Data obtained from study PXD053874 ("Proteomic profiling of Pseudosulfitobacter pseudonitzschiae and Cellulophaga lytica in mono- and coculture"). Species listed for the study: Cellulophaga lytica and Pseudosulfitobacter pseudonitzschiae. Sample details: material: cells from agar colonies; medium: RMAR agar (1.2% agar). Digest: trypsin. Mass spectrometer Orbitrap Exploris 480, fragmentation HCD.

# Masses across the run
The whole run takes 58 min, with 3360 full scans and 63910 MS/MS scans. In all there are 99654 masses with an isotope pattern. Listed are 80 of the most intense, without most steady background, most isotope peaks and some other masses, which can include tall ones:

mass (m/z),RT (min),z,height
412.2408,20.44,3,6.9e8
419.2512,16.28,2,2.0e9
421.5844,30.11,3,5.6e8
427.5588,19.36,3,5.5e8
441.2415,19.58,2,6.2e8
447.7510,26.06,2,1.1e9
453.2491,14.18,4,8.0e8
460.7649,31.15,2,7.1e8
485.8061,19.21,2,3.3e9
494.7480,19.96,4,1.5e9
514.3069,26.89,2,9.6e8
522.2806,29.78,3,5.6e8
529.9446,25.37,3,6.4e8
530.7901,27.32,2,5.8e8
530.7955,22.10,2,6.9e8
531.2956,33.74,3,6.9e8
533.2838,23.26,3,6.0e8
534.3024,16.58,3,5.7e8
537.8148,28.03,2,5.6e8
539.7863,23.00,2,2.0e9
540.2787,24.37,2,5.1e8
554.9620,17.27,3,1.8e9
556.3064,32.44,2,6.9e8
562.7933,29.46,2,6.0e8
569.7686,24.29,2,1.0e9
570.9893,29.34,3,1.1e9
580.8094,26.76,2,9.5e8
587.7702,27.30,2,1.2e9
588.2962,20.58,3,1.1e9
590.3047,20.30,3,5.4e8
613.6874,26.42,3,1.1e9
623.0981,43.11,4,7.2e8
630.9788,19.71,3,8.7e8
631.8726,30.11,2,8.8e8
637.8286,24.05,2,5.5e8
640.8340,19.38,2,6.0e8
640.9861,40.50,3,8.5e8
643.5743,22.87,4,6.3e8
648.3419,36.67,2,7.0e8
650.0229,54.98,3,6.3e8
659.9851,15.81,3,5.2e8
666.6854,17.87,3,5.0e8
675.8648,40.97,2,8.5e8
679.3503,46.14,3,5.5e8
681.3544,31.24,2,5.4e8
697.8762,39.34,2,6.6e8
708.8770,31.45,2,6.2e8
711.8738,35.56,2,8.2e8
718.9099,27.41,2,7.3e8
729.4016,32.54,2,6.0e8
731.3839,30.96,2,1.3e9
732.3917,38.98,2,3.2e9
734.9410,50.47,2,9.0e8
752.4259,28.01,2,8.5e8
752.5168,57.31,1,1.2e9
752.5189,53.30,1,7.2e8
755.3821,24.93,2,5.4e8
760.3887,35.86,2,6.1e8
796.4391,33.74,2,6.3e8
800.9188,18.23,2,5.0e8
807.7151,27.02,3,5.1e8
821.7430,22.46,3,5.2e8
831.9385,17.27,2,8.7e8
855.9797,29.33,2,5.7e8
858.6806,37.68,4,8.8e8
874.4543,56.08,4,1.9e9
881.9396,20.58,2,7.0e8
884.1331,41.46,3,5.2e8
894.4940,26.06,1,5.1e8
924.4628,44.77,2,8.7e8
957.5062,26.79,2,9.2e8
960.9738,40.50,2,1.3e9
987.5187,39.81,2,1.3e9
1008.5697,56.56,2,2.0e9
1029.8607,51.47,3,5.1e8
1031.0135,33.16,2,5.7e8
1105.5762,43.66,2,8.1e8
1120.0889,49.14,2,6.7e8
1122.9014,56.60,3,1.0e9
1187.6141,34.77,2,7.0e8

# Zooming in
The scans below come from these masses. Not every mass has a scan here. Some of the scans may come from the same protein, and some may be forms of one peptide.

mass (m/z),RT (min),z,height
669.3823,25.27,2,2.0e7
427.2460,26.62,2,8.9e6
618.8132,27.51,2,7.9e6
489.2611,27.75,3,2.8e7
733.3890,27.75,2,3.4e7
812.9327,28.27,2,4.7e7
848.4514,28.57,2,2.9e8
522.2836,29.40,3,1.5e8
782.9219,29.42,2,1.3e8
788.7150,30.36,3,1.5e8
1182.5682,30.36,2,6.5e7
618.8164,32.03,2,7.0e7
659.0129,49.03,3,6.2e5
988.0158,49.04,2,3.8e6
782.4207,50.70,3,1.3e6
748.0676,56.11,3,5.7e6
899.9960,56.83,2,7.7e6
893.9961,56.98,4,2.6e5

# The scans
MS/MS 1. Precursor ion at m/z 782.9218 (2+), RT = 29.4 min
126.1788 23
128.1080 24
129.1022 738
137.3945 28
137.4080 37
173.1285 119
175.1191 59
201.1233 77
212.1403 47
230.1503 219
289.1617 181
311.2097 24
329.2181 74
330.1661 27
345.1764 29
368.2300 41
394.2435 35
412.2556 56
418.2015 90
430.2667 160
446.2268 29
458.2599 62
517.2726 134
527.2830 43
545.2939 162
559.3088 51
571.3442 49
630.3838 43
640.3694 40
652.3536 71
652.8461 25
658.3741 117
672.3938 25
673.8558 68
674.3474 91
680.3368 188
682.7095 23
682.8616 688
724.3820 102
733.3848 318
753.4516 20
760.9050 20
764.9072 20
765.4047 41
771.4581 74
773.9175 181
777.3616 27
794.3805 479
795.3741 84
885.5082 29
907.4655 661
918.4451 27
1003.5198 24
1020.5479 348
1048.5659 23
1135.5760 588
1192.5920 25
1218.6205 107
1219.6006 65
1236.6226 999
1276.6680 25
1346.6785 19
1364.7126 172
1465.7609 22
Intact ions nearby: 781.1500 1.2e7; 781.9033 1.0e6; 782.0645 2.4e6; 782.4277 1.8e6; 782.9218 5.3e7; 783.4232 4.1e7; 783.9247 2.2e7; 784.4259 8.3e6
What each peak is: 175.1191: y1 | 289.1617: y2 | 418.2015: y3 | 517.2726: y4 | 680.3368: y5 | 794.3805: y6 | 907.4655: y7 | 1020.5479: y8 | 1135.5760: y9 | 1236.6226: y10 | 1364.7126: y11 | 682.8616: y11^2 | 1465.7609: y12 | 733.3848: y12^2 | 201.1233: b2 | 329.2181: b3 | 430.2667: b4 | 545.2939: b5 | 658.3741: b6 | 771.4581: b7 | 885.5082: b8 | 1048.5659: b9 | 1276.6680: b11 | 777.3616: y6-17 | 1003.5198: y8-17 | 1218.6205: y10-18 | 1219.6006: y10-17 | 673.8558: y11-18^2 | 674.3474: y11-17^2 | 724.3820: y12-18^2 | 311.2097: b3-18 | 412.2556: b4-18 | 527.2830: b5-18 | 640.3694: b6-18 | 753.4516: b7-18 | 173.1285: a2 | 630.3838: a6 | 773.9175: precursor-18^2 | 212.1403: int(TK-18) | 230.1503: int(TK) | 330.1661: int(TDI) | 345.1764: int(KTD) | 446.2268: int(TKTD) | 458.2599: int(KTDI)
Peptide: VTKTDILNYVENR [99%]

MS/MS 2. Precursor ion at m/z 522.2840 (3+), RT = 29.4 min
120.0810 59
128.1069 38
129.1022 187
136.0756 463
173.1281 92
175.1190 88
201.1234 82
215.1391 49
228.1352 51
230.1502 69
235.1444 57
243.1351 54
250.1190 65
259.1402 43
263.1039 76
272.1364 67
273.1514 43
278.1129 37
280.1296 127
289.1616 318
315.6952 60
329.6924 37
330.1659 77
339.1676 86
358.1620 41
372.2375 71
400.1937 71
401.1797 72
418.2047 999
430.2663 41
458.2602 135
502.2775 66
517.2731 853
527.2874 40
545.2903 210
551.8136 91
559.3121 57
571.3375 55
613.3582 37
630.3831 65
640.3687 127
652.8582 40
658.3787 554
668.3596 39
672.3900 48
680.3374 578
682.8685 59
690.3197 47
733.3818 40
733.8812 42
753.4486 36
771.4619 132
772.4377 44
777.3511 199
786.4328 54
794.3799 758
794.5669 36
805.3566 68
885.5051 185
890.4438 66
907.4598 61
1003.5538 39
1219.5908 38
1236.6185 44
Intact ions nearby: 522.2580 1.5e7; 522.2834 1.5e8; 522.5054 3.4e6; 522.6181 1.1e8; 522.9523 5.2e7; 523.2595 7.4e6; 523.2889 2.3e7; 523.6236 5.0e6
Same neutral mass as scan 1, at another charge and at about the same time. The peaks in common include that scan's y3, y4, y5, y6, y7, y10, y11^2 and y12^2.
What each peak is: 175.1190: y1 | 289.1616: y2 | 418.2047: y3 | 517.2731: y4 | 259.1402: y4^2 | 680.3374: y5 | 794.3799: y6 | 907.4598: y7 | 1236.6185: y10 | 682.8685: y11^2 | 733.3818: y12^2 | 201.1234: b2 | 430.2663: b4 | 545.2903: b5 | 273.1514: b5^2 | 658.3787: b6 | 329.6924: b6^2 | 771.4619: b7 | 885.5051: b8 | 272.1364: y2-17 | 400.1937: y3-18 | 401.1797: y3-17 | 777.3511: y6-17 | 890.4438: y7-17 | 1219.5908: y10-17 | 527.2874: b5-18 | 640.3687: b6-18 | 753.4486: b7-18 | 173.1281: a2 | 630.3831: a6 | 228.1352: int(LN) | 230.1502: int(TK) | 250.1190: int(NY-28) | 278.1129: int(NY) | 330.1659: int(TDI) | 458.2602: int(KTDI) | 136.0756: imm(Y) | 733.8812: y12^2 M+1
Peptide: VTKTDILNYVENR [99%]

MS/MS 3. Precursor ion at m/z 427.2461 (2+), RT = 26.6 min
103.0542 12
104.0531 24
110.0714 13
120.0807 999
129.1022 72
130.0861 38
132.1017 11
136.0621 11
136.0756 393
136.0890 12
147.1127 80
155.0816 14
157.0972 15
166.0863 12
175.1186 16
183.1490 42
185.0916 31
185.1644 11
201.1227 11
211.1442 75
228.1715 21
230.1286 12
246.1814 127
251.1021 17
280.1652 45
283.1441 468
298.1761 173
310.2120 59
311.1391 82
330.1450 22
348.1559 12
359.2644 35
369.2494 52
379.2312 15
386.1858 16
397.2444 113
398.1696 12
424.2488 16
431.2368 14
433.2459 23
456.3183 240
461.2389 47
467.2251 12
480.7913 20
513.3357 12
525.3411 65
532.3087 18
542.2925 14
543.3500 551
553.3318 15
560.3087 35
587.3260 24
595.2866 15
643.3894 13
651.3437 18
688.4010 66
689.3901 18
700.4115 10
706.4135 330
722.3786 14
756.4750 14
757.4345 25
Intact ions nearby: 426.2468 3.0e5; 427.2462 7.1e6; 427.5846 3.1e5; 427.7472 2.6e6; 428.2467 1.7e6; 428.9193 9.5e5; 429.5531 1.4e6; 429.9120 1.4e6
What each peak is: 147.1127: y1 | 246.1814: y2 | 359.2644: y3 | 456.3183: y4 | 543.3500: y5 | 706.4135: y6 | 311.1391: b2 | 398.1696: b3 | 129.1022: y1-18 | 130.0861: y1-17 | 228.1715: y2-18 | 525.3411: y5-18 | 688.4010: y6-18 | 689.3901: y6-17 | 283.1441: a2 | 157.0972: int(SP-28) | 183.1490: int(PL-28) | 185.0916: int(SP) | 211.1442: int(PL) | 251.1021: int(YS) | 280.1652: int(SPL-18) | 298.1761: int(SPL) | 310.2120: int(PLV) | 330.1450: int(YSP-18) | 348.1559: int(YSP) | 397.2444: int(SPLV) | 461.2389: int(YSPL) | 120.0807: imm(F) | 136.0756: imm(Y)
Peptide: FYSPLVK [99%]

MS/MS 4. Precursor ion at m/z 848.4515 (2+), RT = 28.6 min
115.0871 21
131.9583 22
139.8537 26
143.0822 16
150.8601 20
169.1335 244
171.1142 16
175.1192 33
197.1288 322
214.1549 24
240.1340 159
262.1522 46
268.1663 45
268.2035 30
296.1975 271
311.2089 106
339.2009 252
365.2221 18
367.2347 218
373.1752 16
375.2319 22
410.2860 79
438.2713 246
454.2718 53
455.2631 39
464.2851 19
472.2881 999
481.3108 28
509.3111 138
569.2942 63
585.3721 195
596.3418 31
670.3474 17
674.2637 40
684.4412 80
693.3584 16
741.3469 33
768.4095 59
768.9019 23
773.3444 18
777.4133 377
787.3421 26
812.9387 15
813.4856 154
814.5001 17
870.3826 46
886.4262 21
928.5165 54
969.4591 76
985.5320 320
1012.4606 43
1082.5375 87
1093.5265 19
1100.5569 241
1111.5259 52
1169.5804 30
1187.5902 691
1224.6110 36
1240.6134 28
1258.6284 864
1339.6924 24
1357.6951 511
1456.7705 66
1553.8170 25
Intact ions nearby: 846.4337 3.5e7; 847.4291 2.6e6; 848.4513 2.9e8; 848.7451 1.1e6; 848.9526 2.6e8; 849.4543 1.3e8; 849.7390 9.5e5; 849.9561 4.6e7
What each peak is: 175.1192: y1 | 262.1522: y2 | 375.2319: y3 | 472.2881: y4 | 585.3721: y5 | 684.4412: y6 | 813.4856: y7 | 928.5165: y8 | 985.5320: y9 | 1100.5569: y10 | 1187.5902: y11 | 1258.6284: y12 | 1357.6951: y13 | 1456.7705: y14 | 1553.8170: y15 | 777.4133: y15^2 | 812.9387: y16^2 | 143.0822: b2 | 240.1340: b3 | 339.2009: b4 | 438.2713: b5 | 509.3111: b6 | 596.3418: b7 | 1012.4606: b11 | 1111.5259: b12 | 1224.6110: b13 | 455.2631: y4-17 | 1082.5375: y10-18 | 1169.5804: y11-18 | 1240.6134: y12-18 | 1339.6924: y13-18 | 670.3474: y13-18^2 | 768.4095: y15-18^2 | 768.9019: y15-17^2 | 693.3584: b8-18 | 1093.5265: b12-18 | 115.0871: a2 | 311.2089: a4 | 481.3108: a6 | 169.1335: int(PV-28) | 171.1142: int(VA) | 197.1288: int(PV) | 268.1663: int(APV) | 296.1975: int(PVV) | 367.2347: int(APVV) | 373.1752: int(VASD) | 569.2942: int(PVVASD)
Peptide: AAPVVASDGDEVIPLSR [99%]

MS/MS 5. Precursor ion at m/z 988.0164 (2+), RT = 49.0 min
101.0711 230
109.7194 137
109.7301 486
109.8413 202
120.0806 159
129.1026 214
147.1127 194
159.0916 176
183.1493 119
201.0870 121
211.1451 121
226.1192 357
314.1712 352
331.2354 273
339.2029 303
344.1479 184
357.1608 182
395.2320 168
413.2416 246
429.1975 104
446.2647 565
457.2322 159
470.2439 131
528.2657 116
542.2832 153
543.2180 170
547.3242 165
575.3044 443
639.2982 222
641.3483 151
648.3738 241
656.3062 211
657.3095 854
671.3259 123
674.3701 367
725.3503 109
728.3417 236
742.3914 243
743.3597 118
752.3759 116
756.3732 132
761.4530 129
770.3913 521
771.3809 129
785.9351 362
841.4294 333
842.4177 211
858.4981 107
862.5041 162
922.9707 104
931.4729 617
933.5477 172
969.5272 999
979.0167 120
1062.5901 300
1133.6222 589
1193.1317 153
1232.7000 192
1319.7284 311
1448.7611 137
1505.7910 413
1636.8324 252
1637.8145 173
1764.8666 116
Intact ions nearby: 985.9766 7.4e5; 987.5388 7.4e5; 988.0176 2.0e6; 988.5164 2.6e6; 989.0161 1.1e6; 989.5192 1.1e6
What each peak is: 147.1127: y1 | 547.3242: y4 | 648.3738: y5 | 761.4530: y6 | 862.5041: y7 | 933.5477: y8 | 1062.5901: y9 | 1133.6222: y10 | 1232.7000: y11 | 1319.7284: y12 | 1448.7611: y13 | 1505.7910: y14 | 1636.8324: y15 | 1764.8666: y16 | 931.4729: y17^2 | 211.1451: b2 | 339.2029: b3 | 470.2439: b4 | 656.3062: b6 | 842.4177: b8 | 129.1026: y1-18 | 922.9707: y17-17^2 | 183.1493: a2 | 979.0167: precursor-18^2 | 357.1608: int(PQM) | 101.0711: imm(Q) | 159.0916: imm(W)
Peptide: LPQMGESVAEATLTTWLK [99%]

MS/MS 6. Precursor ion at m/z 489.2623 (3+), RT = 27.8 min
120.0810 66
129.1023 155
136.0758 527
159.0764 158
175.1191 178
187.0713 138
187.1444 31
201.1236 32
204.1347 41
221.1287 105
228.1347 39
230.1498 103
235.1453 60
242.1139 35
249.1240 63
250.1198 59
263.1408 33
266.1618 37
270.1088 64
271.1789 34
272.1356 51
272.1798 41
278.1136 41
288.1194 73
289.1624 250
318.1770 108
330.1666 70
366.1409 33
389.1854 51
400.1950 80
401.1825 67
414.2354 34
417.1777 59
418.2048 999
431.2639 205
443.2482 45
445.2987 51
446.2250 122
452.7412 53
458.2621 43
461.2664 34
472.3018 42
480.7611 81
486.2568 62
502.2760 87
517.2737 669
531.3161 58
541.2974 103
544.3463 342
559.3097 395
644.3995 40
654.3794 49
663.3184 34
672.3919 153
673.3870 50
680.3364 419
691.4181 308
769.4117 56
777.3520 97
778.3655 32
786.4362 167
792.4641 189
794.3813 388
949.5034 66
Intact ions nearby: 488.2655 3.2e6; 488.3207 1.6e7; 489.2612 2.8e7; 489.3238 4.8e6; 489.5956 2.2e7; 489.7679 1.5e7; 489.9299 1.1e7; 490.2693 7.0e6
Relative to scan 1, this peptide measures about 99.06 Da lighter. Shared peaks include that scan's y1, y2, y3, y4, y5 and y6. Shifted by that mass: that scan's b3 to 230.1498 (b2 here), b5 to 446.2250 (b4 here), b6 to 559.3097 (b5 here), b7 to 672.3919 (b6 here), b8 to 786.4362 (b7 here).
What each peak is: 175.1191: y1 | 289.1624: y2 | 418.2048: y3 | 517.2737: y4 | 680.3364: y5 | 794.3813: y6 | 230.1498: b2 | 446.2250: b4 | 559.3097: b5 | 672.3919: b6 | 786.4362: b7 | 949.5034: b8 | 272.1356: y2-17 | 400.1950: y3-18 | 401.1825: y3-17 | 777.3520: y6-17 | 541.2974: b5-18 | 654.3794: b6-18 | 769.4117: b7-17 | 531.3161: a5 | 644.3995: a6 | 228.1347: int(LN) | 235.1453: int(YV-28) | 250.1198: int(NY-28) | 263.1408: int(YV) | 278.1136: int(NY) | 330.1666: int(TDI) | 443.2482: int(TDIL) | 458.2621: int(KTDI) | 136.0758: imm(Y)
Peptide: TKTDILNYVENR [98%]

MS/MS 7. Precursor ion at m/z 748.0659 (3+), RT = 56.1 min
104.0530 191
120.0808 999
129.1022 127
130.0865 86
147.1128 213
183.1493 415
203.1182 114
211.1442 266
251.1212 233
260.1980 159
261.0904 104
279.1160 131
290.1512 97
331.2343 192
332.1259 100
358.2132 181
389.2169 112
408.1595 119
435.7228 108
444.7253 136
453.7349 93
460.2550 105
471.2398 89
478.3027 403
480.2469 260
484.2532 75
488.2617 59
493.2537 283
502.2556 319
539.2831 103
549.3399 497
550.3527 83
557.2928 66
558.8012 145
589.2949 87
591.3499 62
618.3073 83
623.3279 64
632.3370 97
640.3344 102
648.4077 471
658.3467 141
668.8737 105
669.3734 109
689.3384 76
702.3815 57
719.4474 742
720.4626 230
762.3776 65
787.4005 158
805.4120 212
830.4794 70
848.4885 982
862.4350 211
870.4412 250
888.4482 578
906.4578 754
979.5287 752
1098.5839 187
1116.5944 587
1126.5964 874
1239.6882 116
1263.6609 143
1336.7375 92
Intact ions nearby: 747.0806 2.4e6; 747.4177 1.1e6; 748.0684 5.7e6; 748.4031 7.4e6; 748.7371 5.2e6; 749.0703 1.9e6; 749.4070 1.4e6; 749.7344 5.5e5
What each peak is: 147.1128: y1 | 260.1980: y2 | 331.2343: y3 | 478.3027: y4 | 549.3399: y5 | 648.4077: y6 | 719.4474: y7 | 848.4885: y8 | 979.5287: y9 | 1126.5964: y10 | 1239.6882: y11 | 1336.7375: y12 | 668.8737: y12^2 | 557.2928: b5 | 658.3467: b6 | 805.4120: b7 | 906.4578: b8 | 453.7349: b8^2 | 502.2556: b9^2 | 1116.5944: b10 | 558.8012: b10^2 | 1263.6609: b11 | 632.3370: b11^2 | 762.3776: b13^2 | 129.1022: y1-18 | 130.0865: y1-17 | 830.4794: y8-18 | 539.2831: b5-18 | 640.3344: b6-18 | 787.4005: b7-18 | 888.4482: b8-18 | 444.7253: b8-18^2 | 493.2537: b9-18^2 | 1098.5839: b10-18 | 623.3279: b11-18^2 | 689.3384: b12-17^2 | 183.1493: int(PI-28) | 211.1442: int(PI) | 251.1212: int(FM-28) | 261.0904: int(ME) | 279.1160: int(FM) | 290.1512: int(AFA) | 332.1259: int(MEA) | 358.2132: int(PIF) | 389.2169: int(AVAF) | 408.1595: int(FME) | 104.0530: imm(M) | 120.0808: imm(F) | 669.3734: y12^2 M+1
Peptide: EGEKLTFTPIFMEAVAFAIK [99%]

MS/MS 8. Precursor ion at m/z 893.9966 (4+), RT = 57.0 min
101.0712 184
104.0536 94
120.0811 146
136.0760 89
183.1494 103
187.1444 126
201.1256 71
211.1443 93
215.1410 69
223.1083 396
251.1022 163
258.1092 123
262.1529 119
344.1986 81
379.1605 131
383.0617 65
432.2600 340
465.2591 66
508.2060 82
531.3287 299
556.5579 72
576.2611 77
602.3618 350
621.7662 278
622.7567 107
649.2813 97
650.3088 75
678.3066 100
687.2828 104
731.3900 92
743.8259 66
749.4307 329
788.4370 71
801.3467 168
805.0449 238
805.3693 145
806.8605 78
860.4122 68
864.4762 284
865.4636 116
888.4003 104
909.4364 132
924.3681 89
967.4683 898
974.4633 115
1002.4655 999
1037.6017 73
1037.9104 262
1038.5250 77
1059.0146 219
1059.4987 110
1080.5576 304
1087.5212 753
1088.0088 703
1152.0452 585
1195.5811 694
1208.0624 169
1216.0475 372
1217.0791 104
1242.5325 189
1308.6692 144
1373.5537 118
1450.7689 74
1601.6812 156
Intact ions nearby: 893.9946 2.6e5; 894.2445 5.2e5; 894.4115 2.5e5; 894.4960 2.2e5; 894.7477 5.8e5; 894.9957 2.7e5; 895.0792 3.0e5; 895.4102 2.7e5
What each peak is: none made
Peptide: not identified

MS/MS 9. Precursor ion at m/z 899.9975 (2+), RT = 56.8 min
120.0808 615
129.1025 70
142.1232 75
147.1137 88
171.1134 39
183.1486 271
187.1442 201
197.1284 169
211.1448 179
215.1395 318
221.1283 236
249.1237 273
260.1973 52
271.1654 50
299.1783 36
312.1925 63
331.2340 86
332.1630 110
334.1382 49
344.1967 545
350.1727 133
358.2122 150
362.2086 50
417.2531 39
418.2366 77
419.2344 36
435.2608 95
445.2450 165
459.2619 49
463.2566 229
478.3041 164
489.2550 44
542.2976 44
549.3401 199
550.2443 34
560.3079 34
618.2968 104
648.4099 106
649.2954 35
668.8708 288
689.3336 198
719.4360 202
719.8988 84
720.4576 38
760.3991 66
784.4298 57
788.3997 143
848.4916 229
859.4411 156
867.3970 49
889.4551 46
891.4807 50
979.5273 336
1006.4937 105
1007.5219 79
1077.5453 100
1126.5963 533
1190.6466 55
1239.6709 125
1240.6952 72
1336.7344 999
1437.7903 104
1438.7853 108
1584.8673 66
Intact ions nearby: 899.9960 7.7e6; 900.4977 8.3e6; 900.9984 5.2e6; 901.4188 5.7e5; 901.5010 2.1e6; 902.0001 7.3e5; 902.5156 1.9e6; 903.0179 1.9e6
Relative to scan 7, this peptide measures about 443.20 Da lighter. The peaks in common include scan 7's y5, y6, y8, y9, y10, y11, y12 and y12^2. Moved by the same mass: that scan's b7 to 362.2086 (b3 here), b8 to 463.2566 (b4 here).
What each peak is: 147.1137: y1 | 260.1973: y2 | 331.2340: y3 | 478.3041: y4 | 549.3401: y5 | 648.4099: y6 | 848.4916: y8 | 979.5273: y9 | 1126.5963: y10 | 1239.6709: y11 | 1336.7344: y12 | 668.8708: y12^2 | 1437.7903: y13 | 1584.8673: y14 | 215.1395: b2 | 362.2086: b3 | 463.2566: b4 | 560.3079: b5 | 129.1025: y1-18 | 197.1284: b2-18 | 344.1967: b3-18 | 445.2450: b4-18 | 542.2976: b5-18 | 187.1442: a2 | 435.2608: a4 | 891.4807: precursor-17^2 | 171.1134: int(AV) | 183.1486: int(PI-28) | 211.1448: int(PI) | 221.1283: int(TF-28) | 249.1237: int(TF) | 312.1925: int(TPI) | 332.1630: int(TFT-18) | 350.1727: int(TFT) | 358.2122: int(PIF) | 459.2619: int(FTPI) | 489.2550: int(PIFM) | 618.2968: int(PIFME) | 689.3336: int(PIFMEA) | 120.0808: imm(F) | 1438.7853: y13 M+1
Peptide: LTFTPIFMEAVAFAIK [99%]

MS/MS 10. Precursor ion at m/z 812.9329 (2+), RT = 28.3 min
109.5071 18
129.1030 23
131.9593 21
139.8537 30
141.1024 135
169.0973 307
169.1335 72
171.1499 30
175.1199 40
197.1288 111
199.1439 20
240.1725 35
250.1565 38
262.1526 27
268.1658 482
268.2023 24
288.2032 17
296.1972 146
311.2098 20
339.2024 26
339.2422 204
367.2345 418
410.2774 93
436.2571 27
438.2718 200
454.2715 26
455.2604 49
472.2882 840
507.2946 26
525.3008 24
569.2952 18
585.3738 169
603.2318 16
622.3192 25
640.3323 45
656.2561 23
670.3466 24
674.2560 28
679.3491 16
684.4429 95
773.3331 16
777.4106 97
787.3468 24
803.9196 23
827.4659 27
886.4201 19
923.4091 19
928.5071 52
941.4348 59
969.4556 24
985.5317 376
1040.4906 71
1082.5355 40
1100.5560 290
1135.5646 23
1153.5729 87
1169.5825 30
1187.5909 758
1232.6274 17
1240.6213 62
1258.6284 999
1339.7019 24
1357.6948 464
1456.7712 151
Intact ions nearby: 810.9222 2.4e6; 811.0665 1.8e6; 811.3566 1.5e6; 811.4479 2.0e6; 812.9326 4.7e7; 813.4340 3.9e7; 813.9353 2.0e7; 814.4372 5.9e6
Against scan 4, the neutral mass is about 71.04 Da lighter. Recurring here: scan 4's y8, y9, y10, y11, y12, y13, y14 and y15^2. Moved by the same mass: that scan's b3 to 169.0973 (b2 here), b4 to 268.1658 (b3 here), b5 to 367.2345 (b4 here), b6 to 438.2718 (b5 here), b7 to 525.3008 (b6 here).
What each peak is: 175.1199: y1 | 262.1526: y2 | 472.2882: y4 | 585.3738: y5 | 684.4429: y6 | 928.5071: y8 | 985.5317: y9 | 1100.5560: y10 | 1187.5909: y11 | 1258.6284: y12 | 1357.6948: y13 | 679.3491: y13^2 | 1456.7712: y14 | 777.4106: y15^2 | 169.0973: b2 | 268.1658: b3 | 367.2345: b4 | 438.2718: b5 | 525.3008: b6 | 640.3323: b7 | 941.4348: b10 | 1040.4906: b11 | 1153.5729: b12 | 454.2715: y4-18 | 455.2604: y4-17 | 1082.5355: y10-18 | 1169.5825: y11-18 | 1240.6213: y12-18 | 1339.7019: y13-18 | 670.3466: y13-18^2 | 250.1565: b3-18 | 507.2946: b6-18 | 622.3192: b7-18 | 923.4091: b10-18 | 1135.5646: b12-18 | 1232.6274: b13-18 | 141.1024: a2 | 240.1725: a3 | 339.2422: a4 | 410.2774: a5 | 803.9196: precursor-18^2 | 169.1335: int(PV-28) | 171.1499: int(VV-28) | 197.1288: int(PV) | 199.1439: int(VV) | 296.1972: int(PVV) | 569.2952: int(PVVASD)
Peptide: APVVASDGDEVIPLSR [99%]

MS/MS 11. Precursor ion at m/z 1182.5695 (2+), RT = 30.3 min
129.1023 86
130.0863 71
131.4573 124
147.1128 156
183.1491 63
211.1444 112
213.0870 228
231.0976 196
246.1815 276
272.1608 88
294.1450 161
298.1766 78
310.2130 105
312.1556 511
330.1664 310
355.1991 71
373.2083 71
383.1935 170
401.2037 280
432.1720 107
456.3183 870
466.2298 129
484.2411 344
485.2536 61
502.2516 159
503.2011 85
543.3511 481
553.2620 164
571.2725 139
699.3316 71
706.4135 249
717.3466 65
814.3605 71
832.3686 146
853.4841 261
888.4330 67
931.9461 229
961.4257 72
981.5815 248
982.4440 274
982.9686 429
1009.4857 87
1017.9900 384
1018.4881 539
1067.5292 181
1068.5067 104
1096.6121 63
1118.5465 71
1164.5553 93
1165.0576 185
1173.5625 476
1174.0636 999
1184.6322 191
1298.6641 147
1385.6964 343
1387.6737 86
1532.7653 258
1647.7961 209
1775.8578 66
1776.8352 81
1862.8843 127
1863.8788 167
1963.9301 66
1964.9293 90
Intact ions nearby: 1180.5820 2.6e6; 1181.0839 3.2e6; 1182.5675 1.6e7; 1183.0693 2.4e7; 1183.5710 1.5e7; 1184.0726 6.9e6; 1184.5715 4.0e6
Relative to scan 3, this peptide measures about 1510.65 Da heavier. The peaks in common include that scan's y1, y2, y4, y5 and y6.
What each peak is: 147.1128: y1 | 246.1815: y2 | 456.3183: y4 | 543.3511: y5 | 706.4135: y6 | 853.4841: y7 | 981.5815: y8 | 1096.6121: y9 | 1298.6641: y11 | 1385.6964: y12 | 1532.7653: y13 | 1647.7961: y14 | 1775.8578: y15 | 888.4330: y15^2 | 1862.8843: y16 | 931.9461: y16^2 | 1963.9301: y17 | 1017.9900: y18^2 | 1067.5292: y19^2 | 231.0976: b2 | 330.1664: b3 | 401.2037: b4 | 502.2516: b5 | 717.3466: b7 | 832.3686: b8 | 129.1023: y1-18 | 130.0863: y1-17 | 213.0870: b2-18 | 312.1556: b3-18 | 383.1935: b4-18 | 484.2411: b5-18 | 571.2725: b6-18 | 699.3316: b7-18 | 814.3605: b8-18 | 961.4257: b9-18 | 373.2083: a4 | 1173.5625: precursor-18^2 | 1174.0636: precursor-17^2 | 183.1491: int(PL-28) | 211.1444: int(PL) | 272.1608: int(TVA) | 298.1766: int(SPL) | 310.2130: int(PLV) | 432.1720: int(TSQD) | 1018.4881: y18^2 M+1 | 1863.8788: y16 M+1 | 1964.9293: y17 M+1
Peptide: ETVATSQDFSDSDKFYSPLVK [99%]

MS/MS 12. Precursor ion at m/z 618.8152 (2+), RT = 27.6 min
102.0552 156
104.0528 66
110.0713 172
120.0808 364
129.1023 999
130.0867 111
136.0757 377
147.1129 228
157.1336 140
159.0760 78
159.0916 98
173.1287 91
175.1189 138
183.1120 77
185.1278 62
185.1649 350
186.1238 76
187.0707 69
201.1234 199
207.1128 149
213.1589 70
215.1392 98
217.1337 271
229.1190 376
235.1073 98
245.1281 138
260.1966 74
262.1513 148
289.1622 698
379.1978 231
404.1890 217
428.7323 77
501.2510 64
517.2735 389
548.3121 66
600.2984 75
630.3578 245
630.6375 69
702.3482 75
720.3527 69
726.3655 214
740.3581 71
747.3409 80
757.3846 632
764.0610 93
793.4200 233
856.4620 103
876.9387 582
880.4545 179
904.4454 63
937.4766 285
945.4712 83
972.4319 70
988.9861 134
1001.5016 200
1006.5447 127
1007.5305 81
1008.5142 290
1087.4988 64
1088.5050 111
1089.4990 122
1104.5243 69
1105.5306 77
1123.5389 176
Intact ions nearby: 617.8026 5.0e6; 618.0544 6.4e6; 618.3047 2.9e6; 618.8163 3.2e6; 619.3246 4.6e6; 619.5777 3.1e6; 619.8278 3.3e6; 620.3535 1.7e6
Compared with scan 6, the neutral mass is about 229.15 Da lighter. Shared peaks include that scan's y1, y2 and y4. Shifted by that mass: that scan's b8 to 720.3527 (b6 here).
What each peak is: 175.1189: y1 | 289.1622: y2 | 517.2735: y4 | 720.3527: b6 | 702.3482: b6-18 | 102.0552: imm(E) | 136.0757: imm(Y)
Peptide: TDILNYVENR [55%] / YAPFPEEINR with an M+1 precursor [10%]

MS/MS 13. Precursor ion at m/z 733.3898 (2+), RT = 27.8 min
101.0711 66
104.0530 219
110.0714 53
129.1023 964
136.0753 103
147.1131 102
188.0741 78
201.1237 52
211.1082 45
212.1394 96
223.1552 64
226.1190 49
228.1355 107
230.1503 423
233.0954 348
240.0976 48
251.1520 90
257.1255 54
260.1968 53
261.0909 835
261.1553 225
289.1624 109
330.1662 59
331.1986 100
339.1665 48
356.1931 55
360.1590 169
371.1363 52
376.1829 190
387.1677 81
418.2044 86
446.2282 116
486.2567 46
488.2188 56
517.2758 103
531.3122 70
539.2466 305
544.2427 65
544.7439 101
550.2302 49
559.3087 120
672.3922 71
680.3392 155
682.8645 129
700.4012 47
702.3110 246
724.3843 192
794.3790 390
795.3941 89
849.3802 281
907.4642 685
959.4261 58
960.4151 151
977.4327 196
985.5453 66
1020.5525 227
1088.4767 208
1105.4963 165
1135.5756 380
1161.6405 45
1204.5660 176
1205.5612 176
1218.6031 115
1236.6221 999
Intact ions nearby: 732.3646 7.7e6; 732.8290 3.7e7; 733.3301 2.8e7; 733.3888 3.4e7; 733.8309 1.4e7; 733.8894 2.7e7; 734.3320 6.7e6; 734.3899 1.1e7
The same neutral mass as scan 6, at another charge and at about the same time. The peaks in common include scan 6's b4, b5, b6, y2, y3, y4, y5 and y6.
What each peak is: 289.1624: y2 | 418.2044: y3 | 517.2758: y4 | 680.3392: y5 | 794.3790: y6 | 907.4642: y7 | 1020.5525: y8 | 1135.5756: y9 | 1236.6221: y10 | 682.8645: y11^2 | 230.1503: b2 | 331.1986: b3 | 446.2282: b4 | 559.3087: b5 | 672.3922: b6 | 1218.6031: y10-18 | 212.1394: b2-18 | 531.3122: a5 | 724.3843: precursor-18^2 | 228.1355: int(LN) | 330.1662: int(TDI) | 136.0753: imm(Y)
Peptide: TKTDILNYVENR [99%]

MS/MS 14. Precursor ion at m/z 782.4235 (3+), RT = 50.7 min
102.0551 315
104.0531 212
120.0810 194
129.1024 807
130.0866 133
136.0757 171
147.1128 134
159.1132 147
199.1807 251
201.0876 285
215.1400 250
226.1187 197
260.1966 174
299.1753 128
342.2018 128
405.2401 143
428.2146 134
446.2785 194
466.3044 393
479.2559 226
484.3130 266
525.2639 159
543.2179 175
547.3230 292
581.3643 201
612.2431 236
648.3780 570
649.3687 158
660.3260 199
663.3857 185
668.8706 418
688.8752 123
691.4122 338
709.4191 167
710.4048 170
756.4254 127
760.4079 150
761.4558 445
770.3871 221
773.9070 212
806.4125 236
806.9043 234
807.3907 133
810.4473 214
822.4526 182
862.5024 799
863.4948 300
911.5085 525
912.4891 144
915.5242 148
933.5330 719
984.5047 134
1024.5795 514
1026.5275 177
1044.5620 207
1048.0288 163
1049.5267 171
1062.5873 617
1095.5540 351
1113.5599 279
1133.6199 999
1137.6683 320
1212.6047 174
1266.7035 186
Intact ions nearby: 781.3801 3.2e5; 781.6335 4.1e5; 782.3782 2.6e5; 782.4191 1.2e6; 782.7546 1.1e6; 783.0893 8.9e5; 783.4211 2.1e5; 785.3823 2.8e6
Relative to scan 5, the neutral mass is about 370.23 Da heavier. Shared peaks include scan 5's y1, y4, y6, y7, y8, y9 and y10. Moved by the same mass: scan 5's b2 to 581.3643 (b5 here), b3 to 709.4191 (b6 here), b6 to 1026.5275 (b9 here).
What each peak is: 147.1128: y1 | 260.1966: y2 | 446.2785: y3 | 547.3230: y4 | 761.4558: y6 | 862.5024: y7 | 933.5330: y8 | 1062.5873: y9 | 1133.6199: y10 | 484.3130: b4 | 581.3643: b5 | 709.4191: b6 | 1026.5275: b9 | 1113.5599: b10 | 129.1024: y1-18 | 130.0866: y1-17 | 915.5242: y8-18 | 1044.5620: y9-18 | 466.3044: b4-18 | 691.4122: b6-18 | 822.4526: b7-18 | 1095.5540: b10-18 | 102.0551: a1 | 215.1400: a2 | 201.0876: int(AE) | 226.1187: int(PQ) | 104.0531: imm(M)
Peptide: ELKLPQMGESVAEATLTTWLK [99%]

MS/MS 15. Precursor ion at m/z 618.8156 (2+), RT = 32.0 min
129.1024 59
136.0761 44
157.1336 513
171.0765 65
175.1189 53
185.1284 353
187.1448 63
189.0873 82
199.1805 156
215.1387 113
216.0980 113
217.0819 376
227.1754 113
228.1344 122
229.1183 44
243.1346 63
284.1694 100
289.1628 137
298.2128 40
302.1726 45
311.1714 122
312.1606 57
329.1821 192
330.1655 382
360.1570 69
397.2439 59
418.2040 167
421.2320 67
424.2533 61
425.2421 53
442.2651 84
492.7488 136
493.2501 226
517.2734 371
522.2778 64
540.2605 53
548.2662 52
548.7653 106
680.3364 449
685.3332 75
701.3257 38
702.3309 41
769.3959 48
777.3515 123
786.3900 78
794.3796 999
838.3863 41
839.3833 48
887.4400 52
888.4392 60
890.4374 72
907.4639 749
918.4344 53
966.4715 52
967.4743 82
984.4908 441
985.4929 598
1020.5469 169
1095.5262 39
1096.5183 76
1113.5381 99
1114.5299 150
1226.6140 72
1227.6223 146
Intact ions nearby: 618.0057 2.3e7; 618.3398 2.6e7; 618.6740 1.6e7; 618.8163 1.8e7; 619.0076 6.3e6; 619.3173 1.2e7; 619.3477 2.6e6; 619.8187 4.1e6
Against scan 13, the neutral mass is about 229.15 Da lighter. The peaks in common include that scan's y2, y3, y4, y5, y6, y7 and y8. Moved by the same mass: scan 13's b4 to 217.0819 (b2 here), b5 to 330.1655 (b3 here).
What each peak is: 175.1189: y1 | 289.1628: y2 | 418.2040: y3 | 517.2734: y4 | 680.3364: y5 | 794.3796: y6 | 907.4639: y7 | 1020.5469: y8 | 217.0819: b2 | 330.1655: b3 | 777.3515: y6-17 | 890.4374: y7-17 | 425.2421: b4-18 | 189.0873: a2 | 302.1726: a3 | 199.1805: int(IL-28) | 227.1754: int(IL) | 228.1344: int(LN) | 229.1183: int(DI) | 136.0761: imm(Y)
Peptide: TDILNYVENR [99%]
Likely also present: ALLNTLLEPTTYTHHK, charge 3, m/z 618.01; its peaks: 185.1284: b2 | 284.1694: y2 | 298.2128: b3 | 421.2320: y3 | 522.2778: y4 | 786.3900: y6 | 887.4400: y7 | 984.4908: y8 | 1113.5381: y9 | 1226.6140: y10

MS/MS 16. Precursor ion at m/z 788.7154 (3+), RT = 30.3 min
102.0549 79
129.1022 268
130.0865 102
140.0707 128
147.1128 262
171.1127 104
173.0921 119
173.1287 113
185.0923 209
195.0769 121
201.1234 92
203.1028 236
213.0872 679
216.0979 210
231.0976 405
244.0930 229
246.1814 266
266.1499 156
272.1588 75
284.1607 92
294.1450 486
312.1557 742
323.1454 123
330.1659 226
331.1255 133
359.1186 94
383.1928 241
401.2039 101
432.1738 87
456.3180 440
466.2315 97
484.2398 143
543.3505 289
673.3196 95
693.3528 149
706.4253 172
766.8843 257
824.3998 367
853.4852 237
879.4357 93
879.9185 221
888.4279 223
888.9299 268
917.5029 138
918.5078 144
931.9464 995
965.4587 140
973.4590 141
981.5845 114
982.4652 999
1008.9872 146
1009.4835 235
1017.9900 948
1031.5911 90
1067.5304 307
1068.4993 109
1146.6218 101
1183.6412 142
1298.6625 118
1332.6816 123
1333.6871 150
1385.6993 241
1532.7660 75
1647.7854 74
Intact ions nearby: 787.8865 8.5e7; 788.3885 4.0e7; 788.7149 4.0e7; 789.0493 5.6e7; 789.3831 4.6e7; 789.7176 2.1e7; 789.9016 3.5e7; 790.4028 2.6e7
The same neutral mass as scan 11, at another charge and at about the same time. Recurring here: that scan's y11, y12, y13, y14, y15^2, y16^2, y18^2 and y19^2.
What each peak is: 147.1128: y1 | 246.1814: y2 | 456.3180: y4 | 543.3505: y5 | 853.4852: y7 | 981.5845: y8 | 1183.6412: y10 | 1298.6625: y11 | 1385.6993: y12 | 693.3528: y12^2 | 1532.7660: y13 | 766.8843: y13^2 | 1647.7854: y14 | 824.3998: y14^2 | 888.4279: y15^2 | 931.9464: y16^2 | 982.4652: y17^2 | 1017.9900: y18^2 | 1067.5304: y19^2 | 231.0976: b2 | 330.1659: b3 | 401.2039: b4 | 129.1022: y1-18 | 130.0865: y1-17 | 879.9185: y15-17^2 | 973.4590: y17-18^2 | 1008.9872: y18-18^2 | 1009.4835: y18-17^2 | 213.0872: b2-18 | 312.1557: b3-18 | 383.1928: b4-18 | 484.2398: b5-18 | 102.0549: a1 | 203.1028: a2 | 171.1127: int(VA) | 173.0921: int(AT) | 173.1287: int(TV-28) | 185.0923: int(SP) | 201.1234: int(TV) | 216.0979: int(SQ) | 244.0930: int(QD) | 272.1588: int(TVA) | 331.1255: int(SQD) | 432.1738: int(TSQD) | 888.9299: y15^2 M+1
Peptide: ETVATSQDFSDSDKFYSPLVK [99%]

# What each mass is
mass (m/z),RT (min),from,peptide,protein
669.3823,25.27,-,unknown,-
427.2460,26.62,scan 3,FYSPLVK,Dihydrolipoamide acetyltransferase component of pyruvate dehydrogenase complex (F0R9Z3)
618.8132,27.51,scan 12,TDILNYVENR (uncertain),"Dihydrolipoamide acetyltransferase component of pyruvate dehydrogenase complex (F0R9Z3), if the peptide is right"
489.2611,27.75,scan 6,TKTDILNYVENR,Dihydrolipoamide acetyltransferase component of pyruvate dehydrogenase complex (F0R9Z3)
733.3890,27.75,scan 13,TKTDILNYVENR,Dihydrolipoamide acetyltransferase component of pyruvate dehydrogenase complex (F0R9Z3)
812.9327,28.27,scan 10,APVVASDGDEVIPLSR,Dihydrolipoamide acetyltransferase component of pyruvate dehydrogenase complex (F0R9Z3)
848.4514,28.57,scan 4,AAPVVASDGDEVIPLSR,Dihydrolipoamide acetyltransferase component of pyruvate dehydrogenase complex (F0R9Z3)
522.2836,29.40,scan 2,VTKTDILNYVENR,Dihydrolipoamide acetyltransferase component of pyruvate dehydrogenase complex (F0R9Z3)
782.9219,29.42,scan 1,VTKTDILNYVENR,Dihydrolipoamide acetyltransferase component of pyruvate dehydrogenase complex (F0R9Z3)
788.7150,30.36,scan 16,ETVATSQDFSDSDKFYSPLVK,Dihydrolipoamide acetyltransferase component of pyruvate dehydrogenase complex (F0R9Z3)
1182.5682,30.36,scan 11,ETVATSQDFSDSDKFYSPLVK,Dihydrolipoamide acetyltransferase component of pyruvate dehydrogenase complex (F0R9Z3)
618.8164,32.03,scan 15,TDILNYVENR,Dihydrolipoamide acetyltransferase component of pyruvate dehydrogenase complex (F0R9Z3)
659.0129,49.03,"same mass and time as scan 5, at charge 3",LPQMGESVAEATLTTWLK,Dihydrolipoamide acetyltransferase component of pyruvate dehydrogenase complex (F0R9Z3)
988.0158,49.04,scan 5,LPQMGESVAEATLTTWLK,Dihydrolipoamide acetyltransferase component of pyruvate dehydrogenase complex (F0R9Z3)
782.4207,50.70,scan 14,ELKLPQMGESVAEATLTTWLK,Dihydrolipoamide acetyltransferase component of pyruvate dehydrogenase complex (F0R9Z3)
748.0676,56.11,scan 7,EGEKLTFTPIFMEAVAFAIK,Dihydrolipoamide acetyltransferase component of pyruvate dehydrogenase complex (F0R9Z3)
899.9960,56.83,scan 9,LTFTPIFMEAVAFAIK,Dihydrolipoamide acetyltransferase component of pyruvate dehydrogenase complex (F0R9Z3)
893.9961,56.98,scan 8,unknown,-

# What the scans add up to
- Scans 1, 2, 3, 4, 5, 6, 7, 9, 10, 11, 13, 14, 15 and 16: 11 peptides of Dihydrolipoamide acetyltransferase component of pyruvate dehydrogenase complex (Celly_0487, F0R9Z3). These scans cover residues 5-25, 118-138, 163-175, 205-221 and 266-285 of its 447 residues. Scan 12 may belong here too.